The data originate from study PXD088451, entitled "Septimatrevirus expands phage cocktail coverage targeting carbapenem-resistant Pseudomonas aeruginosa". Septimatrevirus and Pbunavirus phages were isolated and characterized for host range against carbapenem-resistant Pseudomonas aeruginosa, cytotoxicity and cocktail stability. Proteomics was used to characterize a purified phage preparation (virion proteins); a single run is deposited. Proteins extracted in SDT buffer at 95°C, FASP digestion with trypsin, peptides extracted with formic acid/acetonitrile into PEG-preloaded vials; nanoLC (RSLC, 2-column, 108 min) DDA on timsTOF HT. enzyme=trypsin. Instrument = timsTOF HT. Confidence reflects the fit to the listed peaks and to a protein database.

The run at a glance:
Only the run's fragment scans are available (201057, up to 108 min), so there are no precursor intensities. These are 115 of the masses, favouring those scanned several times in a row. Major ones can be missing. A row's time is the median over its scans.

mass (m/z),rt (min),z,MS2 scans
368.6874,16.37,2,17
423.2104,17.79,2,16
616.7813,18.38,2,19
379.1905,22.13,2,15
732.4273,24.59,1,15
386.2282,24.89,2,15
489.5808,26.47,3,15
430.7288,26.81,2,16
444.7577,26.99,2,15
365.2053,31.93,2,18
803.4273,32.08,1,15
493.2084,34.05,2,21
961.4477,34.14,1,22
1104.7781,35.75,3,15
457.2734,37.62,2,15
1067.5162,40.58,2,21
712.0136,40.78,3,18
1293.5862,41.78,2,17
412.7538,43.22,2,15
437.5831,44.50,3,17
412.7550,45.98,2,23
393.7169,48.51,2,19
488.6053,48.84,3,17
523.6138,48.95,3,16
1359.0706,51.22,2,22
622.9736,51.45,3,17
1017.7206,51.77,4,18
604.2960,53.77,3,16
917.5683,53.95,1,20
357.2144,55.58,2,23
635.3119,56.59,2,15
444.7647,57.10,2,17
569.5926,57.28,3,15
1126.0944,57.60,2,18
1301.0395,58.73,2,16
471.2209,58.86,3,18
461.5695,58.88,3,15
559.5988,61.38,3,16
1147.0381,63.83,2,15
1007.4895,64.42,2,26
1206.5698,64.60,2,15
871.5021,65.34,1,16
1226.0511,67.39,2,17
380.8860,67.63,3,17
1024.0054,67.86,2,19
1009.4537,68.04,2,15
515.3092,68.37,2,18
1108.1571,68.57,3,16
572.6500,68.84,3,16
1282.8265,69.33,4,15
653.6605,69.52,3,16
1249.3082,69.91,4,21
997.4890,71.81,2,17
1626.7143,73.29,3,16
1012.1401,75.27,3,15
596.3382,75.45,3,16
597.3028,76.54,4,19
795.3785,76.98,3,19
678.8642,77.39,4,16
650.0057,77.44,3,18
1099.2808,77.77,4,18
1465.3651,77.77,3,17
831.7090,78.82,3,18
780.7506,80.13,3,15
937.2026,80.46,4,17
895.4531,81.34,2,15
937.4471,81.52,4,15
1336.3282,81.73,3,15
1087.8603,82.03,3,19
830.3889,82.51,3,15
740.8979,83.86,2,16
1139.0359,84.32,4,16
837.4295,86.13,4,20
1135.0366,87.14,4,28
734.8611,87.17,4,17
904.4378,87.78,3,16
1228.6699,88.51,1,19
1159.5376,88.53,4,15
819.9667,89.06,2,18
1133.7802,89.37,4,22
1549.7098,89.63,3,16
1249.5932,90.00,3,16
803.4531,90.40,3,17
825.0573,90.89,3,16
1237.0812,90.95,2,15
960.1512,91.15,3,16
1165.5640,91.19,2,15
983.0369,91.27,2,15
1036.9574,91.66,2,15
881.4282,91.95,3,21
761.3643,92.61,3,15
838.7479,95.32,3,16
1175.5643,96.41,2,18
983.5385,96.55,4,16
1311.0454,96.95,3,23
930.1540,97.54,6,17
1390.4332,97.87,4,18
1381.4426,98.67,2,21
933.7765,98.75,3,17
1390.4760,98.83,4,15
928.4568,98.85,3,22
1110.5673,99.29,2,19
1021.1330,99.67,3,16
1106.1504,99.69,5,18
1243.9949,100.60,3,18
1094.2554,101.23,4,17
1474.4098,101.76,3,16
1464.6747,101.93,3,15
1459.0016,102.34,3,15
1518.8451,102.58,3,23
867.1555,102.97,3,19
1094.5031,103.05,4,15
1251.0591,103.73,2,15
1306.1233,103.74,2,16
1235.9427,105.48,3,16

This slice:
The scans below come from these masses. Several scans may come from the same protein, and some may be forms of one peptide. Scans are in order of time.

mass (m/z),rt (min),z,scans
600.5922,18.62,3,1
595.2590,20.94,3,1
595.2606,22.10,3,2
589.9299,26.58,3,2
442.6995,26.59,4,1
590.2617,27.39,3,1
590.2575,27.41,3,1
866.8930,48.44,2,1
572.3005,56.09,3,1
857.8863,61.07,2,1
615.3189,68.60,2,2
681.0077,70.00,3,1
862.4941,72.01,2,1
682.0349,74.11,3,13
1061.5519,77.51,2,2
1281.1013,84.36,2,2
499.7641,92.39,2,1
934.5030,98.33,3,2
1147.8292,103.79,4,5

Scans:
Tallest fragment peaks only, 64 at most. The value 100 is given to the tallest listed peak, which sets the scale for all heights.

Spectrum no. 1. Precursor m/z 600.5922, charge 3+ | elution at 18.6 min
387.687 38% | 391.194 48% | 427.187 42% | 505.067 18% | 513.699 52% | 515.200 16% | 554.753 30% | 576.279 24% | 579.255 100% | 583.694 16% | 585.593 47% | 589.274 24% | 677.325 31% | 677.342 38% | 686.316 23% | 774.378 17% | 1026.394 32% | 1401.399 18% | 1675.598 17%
What it could be:
- SGHM(+15.99)GHAM(+15.99)ANPTANDTR (strong, 90%)
Peak annotations:
513.699 → b10 2+
391.194 → y3
387.687 → y7 2+
1026.394 → b10
677.325 → y6
576.279 → y5
589.274 → y11 2+
686.316 → y13 2+
774.378 → y7

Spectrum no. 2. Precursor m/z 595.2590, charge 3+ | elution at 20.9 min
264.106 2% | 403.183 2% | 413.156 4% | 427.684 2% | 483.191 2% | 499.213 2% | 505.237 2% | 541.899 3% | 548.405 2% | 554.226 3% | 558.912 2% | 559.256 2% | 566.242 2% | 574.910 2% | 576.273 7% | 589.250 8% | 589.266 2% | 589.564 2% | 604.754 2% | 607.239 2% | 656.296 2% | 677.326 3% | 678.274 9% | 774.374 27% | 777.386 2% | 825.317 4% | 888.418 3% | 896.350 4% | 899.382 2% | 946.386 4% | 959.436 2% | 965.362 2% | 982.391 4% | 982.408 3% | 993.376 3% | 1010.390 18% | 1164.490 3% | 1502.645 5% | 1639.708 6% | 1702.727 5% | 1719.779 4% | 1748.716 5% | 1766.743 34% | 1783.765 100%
Compared with scan 1, the neutral mass is about 16.00 Da lighter. Shared peaks include scan 1's y5, y6, y7 and y11 2+. Moved by the same mass: scan 1's b10 to 1010.390.
What it could be:
- SGHMGHAM(+15.99)ANPTANDTR (very strong, 99%)
Peak annotations:
1783.765 → parent
774.374 → y7
1010.390 → b10
678.274 → b7
589.250 → parent-H2O 3+
576.273 → y5
1639.708 → y15
1502.645 → y14
413.156 → b4
825.317 → b8
896.350 → b9
982.391 → a10
993.376 → b10-NH3
677.326 → y6
554.226 → b11 2+
888.418 → y8
264.106 → b3-H2O
607.239 → b6
505.237 → y4
589.266 → y11 2+
499.213 → int. PTAND
604.754 → b12 2+

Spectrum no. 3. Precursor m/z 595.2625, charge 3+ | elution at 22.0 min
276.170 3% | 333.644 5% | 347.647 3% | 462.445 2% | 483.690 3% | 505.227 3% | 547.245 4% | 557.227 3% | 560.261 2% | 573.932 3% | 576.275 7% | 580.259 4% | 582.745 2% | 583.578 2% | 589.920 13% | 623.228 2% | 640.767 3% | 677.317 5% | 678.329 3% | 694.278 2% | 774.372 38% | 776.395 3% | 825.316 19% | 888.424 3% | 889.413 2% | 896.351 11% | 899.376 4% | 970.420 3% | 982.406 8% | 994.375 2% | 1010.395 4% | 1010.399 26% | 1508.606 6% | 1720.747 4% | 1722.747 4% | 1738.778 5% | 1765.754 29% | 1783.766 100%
The same precursor as scan 2. A modification may sit on another residue here, which would move the fragments between the two sites. The peaks in common include that scan's b8, b9, b10, y4, y5, y6, y7 and y8.
What it could be:
- SGHM(+15.99)GHAMANPTANDTR (very strong, 98%)
Peak annotations:
1783.766 → parent
774.372 → y7
825.316 → b8
896.351 → b9
982.406 → a10
576.275 → y5
1508.606 → b15
677.317 → y6
1010.395 → b10
547.245 → y15 3+
276.170 → y2
505.227 → y4
888.424 → y8
623.228 → b6
694.278 → b7

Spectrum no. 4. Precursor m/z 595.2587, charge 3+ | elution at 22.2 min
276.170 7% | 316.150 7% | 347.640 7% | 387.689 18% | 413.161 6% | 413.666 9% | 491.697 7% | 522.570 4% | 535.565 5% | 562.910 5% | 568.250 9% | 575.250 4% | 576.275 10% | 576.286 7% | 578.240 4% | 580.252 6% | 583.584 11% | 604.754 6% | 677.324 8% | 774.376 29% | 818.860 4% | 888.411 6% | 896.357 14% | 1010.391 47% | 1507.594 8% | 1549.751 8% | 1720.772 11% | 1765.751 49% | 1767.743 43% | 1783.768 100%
The same precursor as scan 2. A modification may sit on another residue here, which would move the fragments between the two sites. Shared peaks include scan 2's b9, b10, b12 2+, y5, y6, y7 and y8.
What it could be:
- SGHM(+15.99)GHAMANPTANDTR (strong, 85%)
- SGHMGHAM(+15.99)ANPTANDTR (very weak, 5%)
The peaks do not settle the modification site.
Peak annotations (first sequence):
1783.768 → parent
1010.391 → b10
774.376 → y7
387.689 → y7 2+
896.357 → b9
576.275 → y5
677.324 → y6
347.640 → b7 2+
276.170 → y2
604.754 → b12 2+
413.161 → b8 2+
888.411 → y8

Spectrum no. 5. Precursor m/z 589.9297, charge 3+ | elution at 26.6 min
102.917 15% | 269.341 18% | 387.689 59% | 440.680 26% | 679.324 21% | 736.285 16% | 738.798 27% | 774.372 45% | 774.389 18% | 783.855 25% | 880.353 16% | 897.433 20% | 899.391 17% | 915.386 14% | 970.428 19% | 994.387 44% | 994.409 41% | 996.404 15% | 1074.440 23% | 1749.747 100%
Against scan 4, the neutral mass is about 15.99 Da lighter. Recurring here: that scan's y7 and y7 2+. Shifted by that mass: that scan's b9 to 880.353.
What it could be:
- SGHMGHAMANPTANDTR (weak, 60%)
Peak annotations:
387.689 → y7 2+
774.372 → y7
440.680 → b9 2+
880.353 → b9

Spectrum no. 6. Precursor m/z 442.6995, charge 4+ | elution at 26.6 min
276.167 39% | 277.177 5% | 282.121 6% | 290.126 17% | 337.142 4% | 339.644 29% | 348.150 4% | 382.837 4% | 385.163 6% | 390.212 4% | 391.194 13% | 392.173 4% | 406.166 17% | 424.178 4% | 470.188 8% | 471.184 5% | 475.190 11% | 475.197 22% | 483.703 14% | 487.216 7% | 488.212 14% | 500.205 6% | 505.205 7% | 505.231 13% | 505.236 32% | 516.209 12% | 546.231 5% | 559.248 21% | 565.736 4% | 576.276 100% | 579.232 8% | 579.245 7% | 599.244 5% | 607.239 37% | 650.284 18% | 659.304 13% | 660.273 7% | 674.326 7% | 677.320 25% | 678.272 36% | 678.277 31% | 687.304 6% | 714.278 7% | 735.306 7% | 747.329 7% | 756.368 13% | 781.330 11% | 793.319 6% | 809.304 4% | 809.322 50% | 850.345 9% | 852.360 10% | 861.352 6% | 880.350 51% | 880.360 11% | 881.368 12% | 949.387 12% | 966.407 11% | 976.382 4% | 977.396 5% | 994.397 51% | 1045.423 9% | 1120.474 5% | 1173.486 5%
Relative to scan 4, this peptide measures about 15.99 Da lighter. Recurring here: that scan's y2, y5 and y6. Shifted by that mass, divided by the ion's charge: scan 4's b7 2+ to 339.644, b9 to 880.360, b10 to 994.397.
What it could be:
- SGHMGHAMANPTANDTR (very strong, 99%)
Peak annotations:
576.276 → y5
994.397 → b10
809.322 → b8
276.167 → y2
607.239 → b6
505.236 → y4
678.277 → b7
339.644 → b7 2+
677.320 → y6
559.248 → y5-NH3
650.284 → a7
488.212 → y4-NH3
756.368 → y7-H2O
659.304 → y6-H2O
391.194 → y3
781.330 → a8
966.407 → a10
880.360 → b9
852.360 → a9
470.188 → b5
579.245 → a6
735.306 → y14-NH3 2+
660.273 → b7-H2O
282.121 → b3
546.231 → b11 2+
976.382 → b10-H2O

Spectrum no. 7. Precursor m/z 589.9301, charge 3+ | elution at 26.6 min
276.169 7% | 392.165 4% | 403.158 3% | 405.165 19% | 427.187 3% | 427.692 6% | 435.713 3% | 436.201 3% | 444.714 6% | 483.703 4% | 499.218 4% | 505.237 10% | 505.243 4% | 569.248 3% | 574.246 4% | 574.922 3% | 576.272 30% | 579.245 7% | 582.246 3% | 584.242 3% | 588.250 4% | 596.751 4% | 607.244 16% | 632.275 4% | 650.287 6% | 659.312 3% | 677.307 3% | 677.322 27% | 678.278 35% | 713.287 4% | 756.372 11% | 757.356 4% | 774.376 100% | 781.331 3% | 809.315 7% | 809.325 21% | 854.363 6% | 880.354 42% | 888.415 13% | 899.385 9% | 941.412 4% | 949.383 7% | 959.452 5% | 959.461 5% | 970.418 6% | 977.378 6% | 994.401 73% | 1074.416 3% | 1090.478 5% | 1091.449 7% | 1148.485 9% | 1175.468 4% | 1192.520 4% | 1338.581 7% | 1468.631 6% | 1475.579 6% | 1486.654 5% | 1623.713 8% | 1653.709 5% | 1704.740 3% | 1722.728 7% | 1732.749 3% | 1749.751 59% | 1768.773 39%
Same neutral mass as scan 6, at another charge and at about the same time. Shared peaks include that scan's b7, b8, b9, b10, y2, y4, y5 and y6.
What it could be:
- SGHMGHAMANPTANDTR (very strong, 99%)
Peak annotations:
774.376 → y7
994.401 → b10
880.354 → b9
678.278 → b7
576.272 → y5
677.322 → y6
405.165 → b8 2+
607.244 → b6
888.415 → y8
756.372 → y7-H2O
505.237 → y4
1623.713 → y15
276.169 → y2
1091.449 → b11
809.315 → b8
579.245 → a6
1338.581 → y13-NH3
1468.631 → y14-H2O
977.378 → b10-NH3
650.287 → a7
444.714 → y8 2+
1475.579 → b15-NH3
1090.478 → y10
959.452 → y9
1486.654 → y14
632.275 → b13 2+
1175.468 → b12-NH3
588.250 → b12-NH3 2+
499.218 → int. PTAND
596.751 → b12 2+
757.356 → y7-NH3
1192.520 → b12
659.312 → y6-H2O
435.713 → y8-H2O 2+
1074.416 → b11-NH3
584.242 → parent-NH3 3+
436.201 → y8-NH3 2+

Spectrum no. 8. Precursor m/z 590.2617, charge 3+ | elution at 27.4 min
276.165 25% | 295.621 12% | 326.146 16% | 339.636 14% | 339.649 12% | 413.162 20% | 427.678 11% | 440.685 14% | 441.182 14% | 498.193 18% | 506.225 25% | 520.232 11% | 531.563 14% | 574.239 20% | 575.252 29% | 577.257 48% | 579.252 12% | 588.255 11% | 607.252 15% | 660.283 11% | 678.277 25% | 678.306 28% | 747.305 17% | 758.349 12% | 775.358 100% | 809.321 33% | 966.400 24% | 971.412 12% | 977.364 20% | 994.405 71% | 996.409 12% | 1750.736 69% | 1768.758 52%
Against scan 6, this peptide measures about 0.99 Da heavier. Shared peaks include that scan's b6, b7, b7 2+, b8, b10 and y2. Shifted by that mass: that scan's y4 to 506.225, y5 to 577.257, y6 to 678.306.
What it could be:
- SGHMGHAMANPTAN(+0.98)DTR (strong, 85%)
Peak annotations:
775.358 → y7
994.405 → b10
1768.758 → parent
577.257 → y5
809.321 → b8
678.306 → y6
276.165 → y2
678.277 → b7
506.225 → y4
977.364 → b10-NH3
413.162 → b4
747.305 → b15 2+
607.252 → b6
441.182 → b9 2+ isotope
339.636 → b7 2+
440.685 → b9 2+
579.252 → a6
660.283 → y6-H2O

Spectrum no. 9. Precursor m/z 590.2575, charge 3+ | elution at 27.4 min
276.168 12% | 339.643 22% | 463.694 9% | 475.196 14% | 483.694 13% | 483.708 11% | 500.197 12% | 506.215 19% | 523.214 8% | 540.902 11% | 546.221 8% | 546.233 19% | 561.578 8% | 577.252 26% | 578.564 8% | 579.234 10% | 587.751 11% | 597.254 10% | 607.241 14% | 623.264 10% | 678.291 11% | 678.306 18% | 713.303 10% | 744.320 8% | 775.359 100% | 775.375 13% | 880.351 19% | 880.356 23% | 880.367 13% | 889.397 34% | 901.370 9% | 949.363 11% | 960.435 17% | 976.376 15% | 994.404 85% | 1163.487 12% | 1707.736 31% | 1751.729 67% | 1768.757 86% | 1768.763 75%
The same precursor as scan 8 and at about the same time. Recurring here: scan 8's b6, b7 2+, b10, y2, y4, y5, y6 and y7.
What it could be:
- SGHMGHAMANPTAN(+0.98)DTR (strong, 95%)
Peak annotations:
775.359 → y7
1768.757 → parent
994.404 → b10
889.397 → y8
577.252 → y5
880.356 → b9
339.643 → b7 2+
506.215 → y4
546.233 → b11 2+
678.306 → y6
960.435 → y9
976.376 → b10-H2O
607.241 → b6
500.197 → int. PTAN(+0.98)D
276.168 → y2
587.751 → b12-H2O 2+
623.264 → b13-H2O 2+
744.320 → y14 2+

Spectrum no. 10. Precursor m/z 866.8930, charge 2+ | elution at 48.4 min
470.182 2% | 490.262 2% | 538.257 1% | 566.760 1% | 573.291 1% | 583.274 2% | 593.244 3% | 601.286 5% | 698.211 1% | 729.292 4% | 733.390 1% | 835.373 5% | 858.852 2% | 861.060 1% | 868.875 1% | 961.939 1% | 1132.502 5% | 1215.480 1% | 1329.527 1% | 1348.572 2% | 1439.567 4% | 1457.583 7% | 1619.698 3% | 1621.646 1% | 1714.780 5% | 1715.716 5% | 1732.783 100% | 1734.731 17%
What it could be:
- LN(+0.98)GVSEPEEAISDDEK (strong, 85%)
Peak annotations:
1732.783 → parent
601.286 → b6
1132.502 → y10
593.244 → y5
1619.698 → y15
1348.572 → y12
583.274 → b6-H2O
573.291 → a6
566.760 → y10 2+

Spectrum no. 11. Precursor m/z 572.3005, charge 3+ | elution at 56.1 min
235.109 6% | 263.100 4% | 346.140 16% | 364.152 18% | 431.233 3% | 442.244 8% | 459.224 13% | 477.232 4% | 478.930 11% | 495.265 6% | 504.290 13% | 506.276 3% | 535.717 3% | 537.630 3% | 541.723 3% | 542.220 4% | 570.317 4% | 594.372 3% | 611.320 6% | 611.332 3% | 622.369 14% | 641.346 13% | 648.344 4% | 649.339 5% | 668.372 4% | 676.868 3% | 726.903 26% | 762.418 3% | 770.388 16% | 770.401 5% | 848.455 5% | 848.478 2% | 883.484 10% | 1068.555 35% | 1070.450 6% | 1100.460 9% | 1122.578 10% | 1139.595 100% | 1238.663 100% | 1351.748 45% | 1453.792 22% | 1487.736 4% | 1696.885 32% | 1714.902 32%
What it could be:
- DFTLVAGQLEHSK(+57.02)GR (moderate, 70%)
Peak annotations:
1238.663 → y11
1139.595 → y10
1351.748 → y12
1068.555 → y9
726.903 → y13 2+
364.152 → b3
770.388 → y6
346.140 → b3-H2O
459.224 → b4-H2O
641.346 → y5
504.290 → y4
883.484 → y7
1122.578 → y10-NH3
442.244 → y7 2+
611.320 → y11-NH3 2+
235.109 → a2
477.232 → b4
263.100 → b2
506.276 → y8 2+

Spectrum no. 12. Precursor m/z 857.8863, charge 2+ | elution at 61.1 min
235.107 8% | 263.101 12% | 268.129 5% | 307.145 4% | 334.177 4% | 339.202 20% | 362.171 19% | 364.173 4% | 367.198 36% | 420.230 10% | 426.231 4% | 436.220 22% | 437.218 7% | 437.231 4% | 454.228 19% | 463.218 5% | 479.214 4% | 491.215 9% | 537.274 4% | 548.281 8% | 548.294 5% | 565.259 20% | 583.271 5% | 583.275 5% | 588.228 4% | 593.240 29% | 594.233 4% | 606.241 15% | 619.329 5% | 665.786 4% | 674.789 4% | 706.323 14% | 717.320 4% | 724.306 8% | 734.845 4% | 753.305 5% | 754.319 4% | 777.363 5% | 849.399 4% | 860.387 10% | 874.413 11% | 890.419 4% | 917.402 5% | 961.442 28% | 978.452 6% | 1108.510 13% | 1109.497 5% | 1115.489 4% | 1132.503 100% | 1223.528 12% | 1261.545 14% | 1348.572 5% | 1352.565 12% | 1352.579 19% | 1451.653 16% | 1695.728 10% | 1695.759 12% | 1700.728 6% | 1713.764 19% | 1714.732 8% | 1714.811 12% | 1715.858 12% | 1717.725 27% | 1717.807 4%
What it could be:
- LN(-17.03)GVSEPEEAISDDEK (weak, 40%)
Peak annotations:
1132.503 → y10
367.198 → b4
593.240 → y5
436.220 → b5-H2O
565.259 → b6-H2O
339.202 → a4
454.228 → b5
1261.545 → y11
706.323 → y6
777.363 → y7
268.129 → b3
1348.572 → y12
583.271 → b6
426.231 → a5
665.786 → y12-H2O 2+
674.789 → y12 2+

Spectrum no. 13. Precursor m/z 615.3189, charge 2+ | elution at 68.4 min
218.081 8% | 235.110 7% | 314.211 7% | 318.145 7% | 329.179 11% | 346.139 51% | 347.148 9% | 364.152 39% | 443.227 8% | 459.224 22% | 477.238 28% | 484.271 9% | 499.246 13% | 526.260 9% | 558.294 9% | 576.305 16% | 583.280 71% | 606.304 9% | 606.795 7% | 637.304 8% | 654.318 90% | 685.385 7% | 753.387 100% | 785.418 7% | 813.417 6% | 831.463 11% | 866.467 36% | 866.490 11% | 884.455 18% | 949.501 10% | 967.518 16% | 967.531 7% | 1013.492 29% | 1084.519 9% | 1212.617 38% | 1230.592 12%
What it could be:
- DFTLVAGQLEH (strong, 90%)
Peak annotations:
753.387 → y7
654.318 → y6
583.280 → y5
346.139 → b3-H2O
364.152 → b3
866.467 → y8
477.238 → b4
459.224 → b4-H2O
576.305 → b5
967.518 → y9
949.501 → y9-H2O
484.271 → y9 2+
526.260 → y4
558.294 → b5-H2O
606.304 → parent-H2O 2+
637.304 → y6-NH3
606.795 → parent-NH3 2+
235.110 → a2

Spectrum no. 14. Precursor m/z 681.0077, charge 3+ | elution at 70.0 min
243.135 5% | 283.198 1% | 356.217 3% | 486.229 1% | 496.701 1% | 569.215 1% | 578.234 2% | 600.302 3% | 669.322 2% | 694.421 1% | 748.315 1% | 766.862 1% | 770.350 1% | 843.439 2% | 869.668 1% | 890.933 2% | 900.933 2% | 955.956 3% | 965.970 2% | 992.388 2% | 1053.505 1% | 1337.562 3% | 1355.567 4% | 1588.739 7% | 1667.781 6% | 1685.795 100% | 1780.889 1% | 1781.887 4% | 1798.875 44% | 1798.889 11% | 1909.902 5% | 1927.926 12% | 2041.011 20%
What it could be:
- LELPGGHHFDEDYLSLAK (strong, 90%)
Peak annotations:
1685.795 → y15
1798.875 → y16
2041.011 → parent
1927.926 → y17
1588.739 → y14
1667.781 → y15-H2O
1909.902 → y17-H2O
243.135 → b2
356.217 → b3
955.956 → y17-NH3 2+
669.322 → y11 2+
890.933 → y16-H2O 2+
1053.505 → y9
1780.889 → y16-H2O
694.421 → y6

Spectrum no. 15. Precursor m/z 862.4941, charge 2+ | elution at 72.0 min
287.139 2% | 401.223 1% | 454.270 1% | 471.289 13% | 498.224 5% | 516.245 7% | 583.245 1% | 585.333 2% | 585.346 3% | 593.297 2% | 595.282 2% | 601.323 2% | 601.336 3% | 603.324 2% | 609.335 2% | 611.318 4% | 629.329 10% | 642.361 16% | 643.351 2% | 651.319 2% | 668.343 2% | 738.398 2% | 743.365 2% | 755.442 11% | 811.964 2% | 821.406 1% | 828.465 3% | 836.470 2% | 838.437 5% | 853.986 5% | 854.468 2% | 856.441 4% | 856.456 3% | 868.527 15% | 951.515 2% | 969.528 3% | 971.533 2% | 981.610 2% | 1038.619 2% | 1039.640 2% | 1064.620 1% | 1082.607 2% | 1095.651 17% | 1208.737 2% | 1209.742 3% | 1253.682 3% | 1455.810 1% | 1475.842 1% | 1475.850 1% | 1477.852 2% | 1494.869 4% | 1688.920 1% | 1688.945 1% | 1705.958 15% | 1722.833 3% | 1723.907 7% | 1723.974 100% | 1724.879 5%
What it could be:
- TQGTQLGGIILGNPNLK (very strong, 99%)
Peak annotations:
1723.974 → parent
1095.651 → y11
642.361 → y6
868.527 → y8
471.289 → y4
755.442 → y7
629.329 → b6
516.245 → b5
853.986 → parent-NH3 2+
498.224 → b5-H2O
838.437 → b9-H2O
1494.869 → y15
611.318 → b6-H2O
856.456 → b9
1253.682 → b13
969.528 → b10
1209.742 → y12 isotope
1208.737 → y12
1477.852 → y15-NH3
981.610 → y9
951.515 → b10-H2O
811.964 → y16 2+
1038.619 → y10
743.365 → b8
585.333 → y5
668.343 → b7-H2O
1082.607 → b11
287.139 → b3
454.270 → y4-NH3
1064.620 → b11-H2O

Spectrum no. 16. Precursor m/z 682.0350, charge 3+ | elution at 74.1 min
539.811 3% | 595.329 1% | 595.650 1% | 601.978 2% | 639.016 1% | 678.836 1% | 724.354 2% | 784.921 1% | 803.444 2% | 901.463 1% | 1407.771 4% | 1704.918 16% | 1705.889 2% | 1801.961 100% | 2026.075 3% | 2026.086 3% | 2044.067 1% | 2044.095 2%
What it could be:
- ELPPAELTDFKEEVVLSK (strong, 90%)
Peak annotations:
1801.961 → y16
1704.918 → y15
1407.771 → y12
539.811 → y9 2+
2044.095 → parent
803.444 → y7
639.016 → y17 3+

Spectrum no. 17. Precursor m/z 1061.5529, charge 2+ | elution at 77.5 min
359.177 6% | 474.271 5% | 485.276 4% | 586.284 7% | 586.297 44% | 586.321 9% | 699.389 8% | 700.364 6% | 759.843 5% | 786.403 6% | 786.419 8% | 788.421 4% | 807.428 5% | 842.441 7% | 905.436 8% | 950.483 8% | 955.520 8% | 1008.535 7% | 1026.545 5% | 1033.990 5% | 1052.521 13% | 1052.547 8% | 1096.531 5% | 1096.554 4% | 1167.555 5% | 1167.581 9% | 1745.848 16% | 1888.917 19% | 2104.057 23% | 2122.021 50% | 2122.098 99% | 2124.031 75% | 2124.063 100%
What it could be:
- ALATQTAANLAFYSLPENAR (strong, 90%)
Peak annotations:
2122.098 → parent
586.297 → y5
1745.848 → b17-NH3
586.321 → b6
1167.581 → y10
1052.547 → parent-H2O 2+
955.520 → b10
699.389 → y6
842.441 → b9
1008.535 → b11-H2O
786.403 → y7
1026.545 → b11
485.276 → b5
1096.554 → y9

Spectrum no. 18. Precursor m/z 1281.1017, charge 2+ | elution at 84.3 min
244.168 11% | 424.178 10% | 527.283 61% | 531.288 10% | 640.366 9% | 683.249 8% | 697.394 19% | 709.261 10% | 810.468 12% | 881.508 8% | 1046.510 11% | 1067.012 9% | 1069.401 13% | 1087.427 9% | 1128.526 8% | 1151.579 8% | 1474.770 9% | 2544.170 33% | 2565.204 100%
What it could be:
- YGSYDDSEVAFGFNQALGIGPEPK (strong, 90%)
Peak annotations:
527.283 → y5
697.394 → y7
1069.401 → b10-H2O
810.468 → y8
244.168 → y2
1474.770 → y14
1087.427 → b10
640.366 → y6
881.508 → y9

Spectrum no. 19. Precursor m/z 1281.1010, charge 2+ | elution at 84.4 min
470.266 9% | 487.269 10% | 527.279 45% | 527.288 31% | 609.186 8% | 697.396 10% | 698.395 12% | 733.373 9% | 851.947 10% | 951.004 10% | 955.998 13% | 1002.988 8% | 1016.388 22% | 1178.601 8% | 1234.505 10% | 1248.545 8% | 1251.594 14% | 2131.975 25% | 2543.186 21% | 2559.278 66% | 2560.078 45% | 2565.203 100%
What it could be:
- YGSYDDSEVAFGFNQALGIGPEPK (weak, 60%)
Peak annotations:
527.288 → y5
1016.388 → b9
1234.505 → b11
697.396 → y7
470.266 → y4

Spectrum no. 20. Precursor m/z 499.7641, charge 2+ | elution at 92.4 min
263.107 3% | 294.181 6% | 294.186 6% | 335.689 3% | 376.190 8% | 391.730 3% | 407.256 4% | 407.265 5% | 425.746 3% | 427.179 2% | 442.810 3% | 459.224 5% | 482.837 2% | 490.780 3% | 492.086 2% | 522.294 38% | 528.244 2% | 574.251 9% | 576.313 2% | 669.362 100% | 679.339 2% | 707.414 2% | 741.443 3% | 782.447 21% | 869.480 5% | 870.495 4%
What it could be:
- ESIFDLFK (very strong, 99%)
Peak annotations:
669.362 → y5
522.294 → y4
782.447 → y6
574.251 → b5-H2O
376.190 → int. IFD
294.181 → y2
459.224 → b4-H2O
407.265 → y3
869.480 → y7
391.730 → y6 2+

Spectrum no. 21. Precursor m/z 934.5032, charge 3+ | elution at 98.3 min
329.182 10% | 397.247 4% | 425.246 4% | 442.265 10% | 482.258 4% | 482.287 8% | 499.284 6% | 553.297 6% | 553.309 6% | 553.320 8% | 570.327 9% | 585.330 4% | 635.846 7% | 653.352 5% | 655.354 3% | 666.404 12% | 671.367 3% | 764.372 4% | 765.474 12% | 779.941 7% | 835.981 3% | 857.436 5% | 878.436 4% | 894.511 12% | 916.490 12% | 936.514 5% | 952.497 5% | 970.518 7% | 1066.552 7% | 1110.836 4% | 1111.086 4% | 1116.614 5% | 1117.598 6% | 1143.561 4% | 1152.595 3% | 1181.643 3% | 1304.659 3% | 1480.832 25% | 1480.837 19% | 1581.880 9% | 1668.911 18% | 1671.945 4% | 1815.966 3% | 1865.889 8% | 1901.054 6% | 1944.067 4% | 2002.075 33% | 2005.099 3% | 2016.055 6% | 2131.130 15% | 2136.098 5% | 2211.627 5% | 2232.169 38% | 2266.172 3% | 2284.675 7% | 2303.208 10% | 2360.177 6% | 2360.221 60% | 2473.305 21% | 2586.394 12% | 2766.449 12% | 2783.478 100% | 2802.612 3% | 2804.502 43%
What it could be:
- QSLLGATEGLYSTPITFQEVIAGHLR (very strong, 99%)
Peak annotations:
2360.221 → y22
2232.169 → y20
2002.075 → y18
1480.832 → y13
2473.305 → y23
1668.911 → y15
2131.130 → y19
666.404 → y6
2586.394 → y24
916.490 → y16 2+
894.511 → y8
765.474 → y7
442.265 → b4
2303.208 → y21
329.182 → b3
1581.880 → y14
570.327 → b6
553.320 → y5
482.287 → y4
635.846 → y11 2+
970.518 → b10
553.297 → b6-NH3
499.284 → b5
857.436 → b9
653.352 → b7-H2O
952.497 → b10-H2O
2136.098 → b20
425.246 → b4-NH3
482.258 → b5-NH3
585.330 → y10 2+
671.367 → b7

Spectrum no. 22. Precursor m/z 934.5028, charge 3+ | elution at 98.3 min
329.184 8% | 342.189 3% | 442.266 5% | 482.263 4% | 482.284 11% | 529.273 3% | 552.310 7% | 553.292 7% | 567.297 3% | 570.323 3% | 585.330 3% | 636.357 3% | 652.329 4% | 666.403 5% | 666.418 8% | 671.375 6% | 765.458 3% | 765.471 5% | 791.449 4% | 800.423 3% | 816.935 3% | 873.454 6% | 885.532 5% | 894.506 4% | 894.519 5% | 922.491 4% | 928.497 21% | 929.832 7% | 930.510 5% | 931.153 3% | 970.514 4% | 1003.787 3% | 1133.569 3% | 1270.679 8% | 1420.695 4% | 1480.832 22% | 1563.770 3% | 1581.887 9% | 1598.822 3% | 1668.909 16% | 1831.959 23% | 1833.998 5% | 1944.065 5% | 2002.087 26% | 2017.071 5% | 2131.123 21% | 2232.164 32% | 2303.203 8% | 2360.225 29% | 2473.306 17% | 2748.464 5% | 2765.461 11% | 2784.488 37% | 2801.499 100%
Same precursor as scan 21 and at about the same time. The peaks in common include that scan's y14, y15, y18, y19, y20, y21, y22 and y23.
What it could be:
- QSLLGATEGLYSTPITFQEVIAGHLR (very strong, 99%)
Peak annotations:
2801.499 → parent
2232.164 → y20
2360.225 → y22
2002.087 → y18
1831.959 → y16
1480.832 → y13
928.497 → parent-H2O 3+
2131.123 → y19
2473.306 → y23
1668.909 → y15
482.284 → y4
1581.887 → y14
2303.203 → y21
1270.679 → y11
329.184 → b3
553.292 → b6-NH3
552.310 → b6-H2O
671.375 → b7
666.403 → y6
894.519 → y8
765.471 → y7
442.266 → b4
791.449 → y14 2+
970.514 → b10
482.263 → b5-NH3
585.330 → y10 2+
800.423 → b8
1133.569 → b11
570.323 → b6

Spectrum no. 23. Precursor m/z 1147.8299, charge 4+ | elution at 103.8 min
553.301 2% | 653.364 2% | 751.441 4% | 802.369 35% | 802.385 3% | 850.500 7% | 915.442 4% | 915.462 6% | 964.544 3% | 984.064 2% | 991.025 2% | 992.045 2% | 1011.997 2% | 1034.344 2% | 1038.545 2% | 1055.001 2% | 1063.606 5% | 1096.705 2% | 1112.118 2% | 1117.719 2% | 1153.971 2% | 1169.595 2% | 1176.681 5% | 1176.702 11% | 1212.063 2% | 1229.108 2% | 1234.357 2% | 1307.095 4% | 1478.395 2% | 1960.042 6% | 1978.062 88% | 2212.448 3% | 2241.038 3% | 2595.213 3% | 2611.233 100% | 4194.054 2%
What it could be:
- SLARNATASQSPTQTNGYERHQPDQTLLYQLVEQHYPAFK (weak, 45%)
Peak annotations:
2611.233 → b24
1978.062 → y16
1960.042 → y16-H2O
1038.545 → y17-NH3 2+

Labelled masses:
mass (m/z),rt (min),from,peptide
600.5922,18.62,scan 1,SGHM(+15.99)GHAM(+15.99)ANPTANDTR
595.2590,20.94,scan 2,SGHMGHAM(+15.99)ANPTANDTR
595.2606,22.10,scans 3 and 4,SGHM(+15.99)GHAMANPTANDTR
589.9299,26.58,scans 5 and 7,SGHMGHAMANPTANDTR
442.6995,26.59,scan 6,SGHMGHAMANPTANDTR
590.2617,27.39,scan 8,SGHMGHAMANPTAN(+0.98)DTR
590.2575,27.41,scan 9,SGHMGHAMANPTAN(+0.98)DTR
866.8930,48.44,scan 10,LN(+0.98)GVSEPEEAISDDEK
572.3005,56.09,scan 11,DFTLVAGQLEHSK(+57.02)GR (uncertain)
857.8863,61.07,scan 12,LN(-17.03)GVSEPEEAISDDEK (only a guess)
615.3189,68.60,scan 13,DFTLVAGQLEH
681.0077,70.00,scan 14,LELPGGHHFDEDYLSLAK
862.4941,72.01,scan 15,TQGTQLGGIILGNPNLK
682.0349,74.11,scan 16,ELPPAELTDFKEEVVLSK
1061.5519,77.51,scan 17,ALATQTAANLAFYSLPENAR
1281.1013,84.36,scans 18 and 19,YGSYDDSEVAFGFNQALGIGPEPK
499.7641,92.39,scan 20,ESIFDLFK
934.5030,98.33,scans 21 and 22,QSLLGATEGLYSTPITFQEVIAGHLR
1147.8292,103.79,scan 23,SLARNATASQSPTQTNGYERHQPDQTLLYQLVEQHYPAFK (only a guess)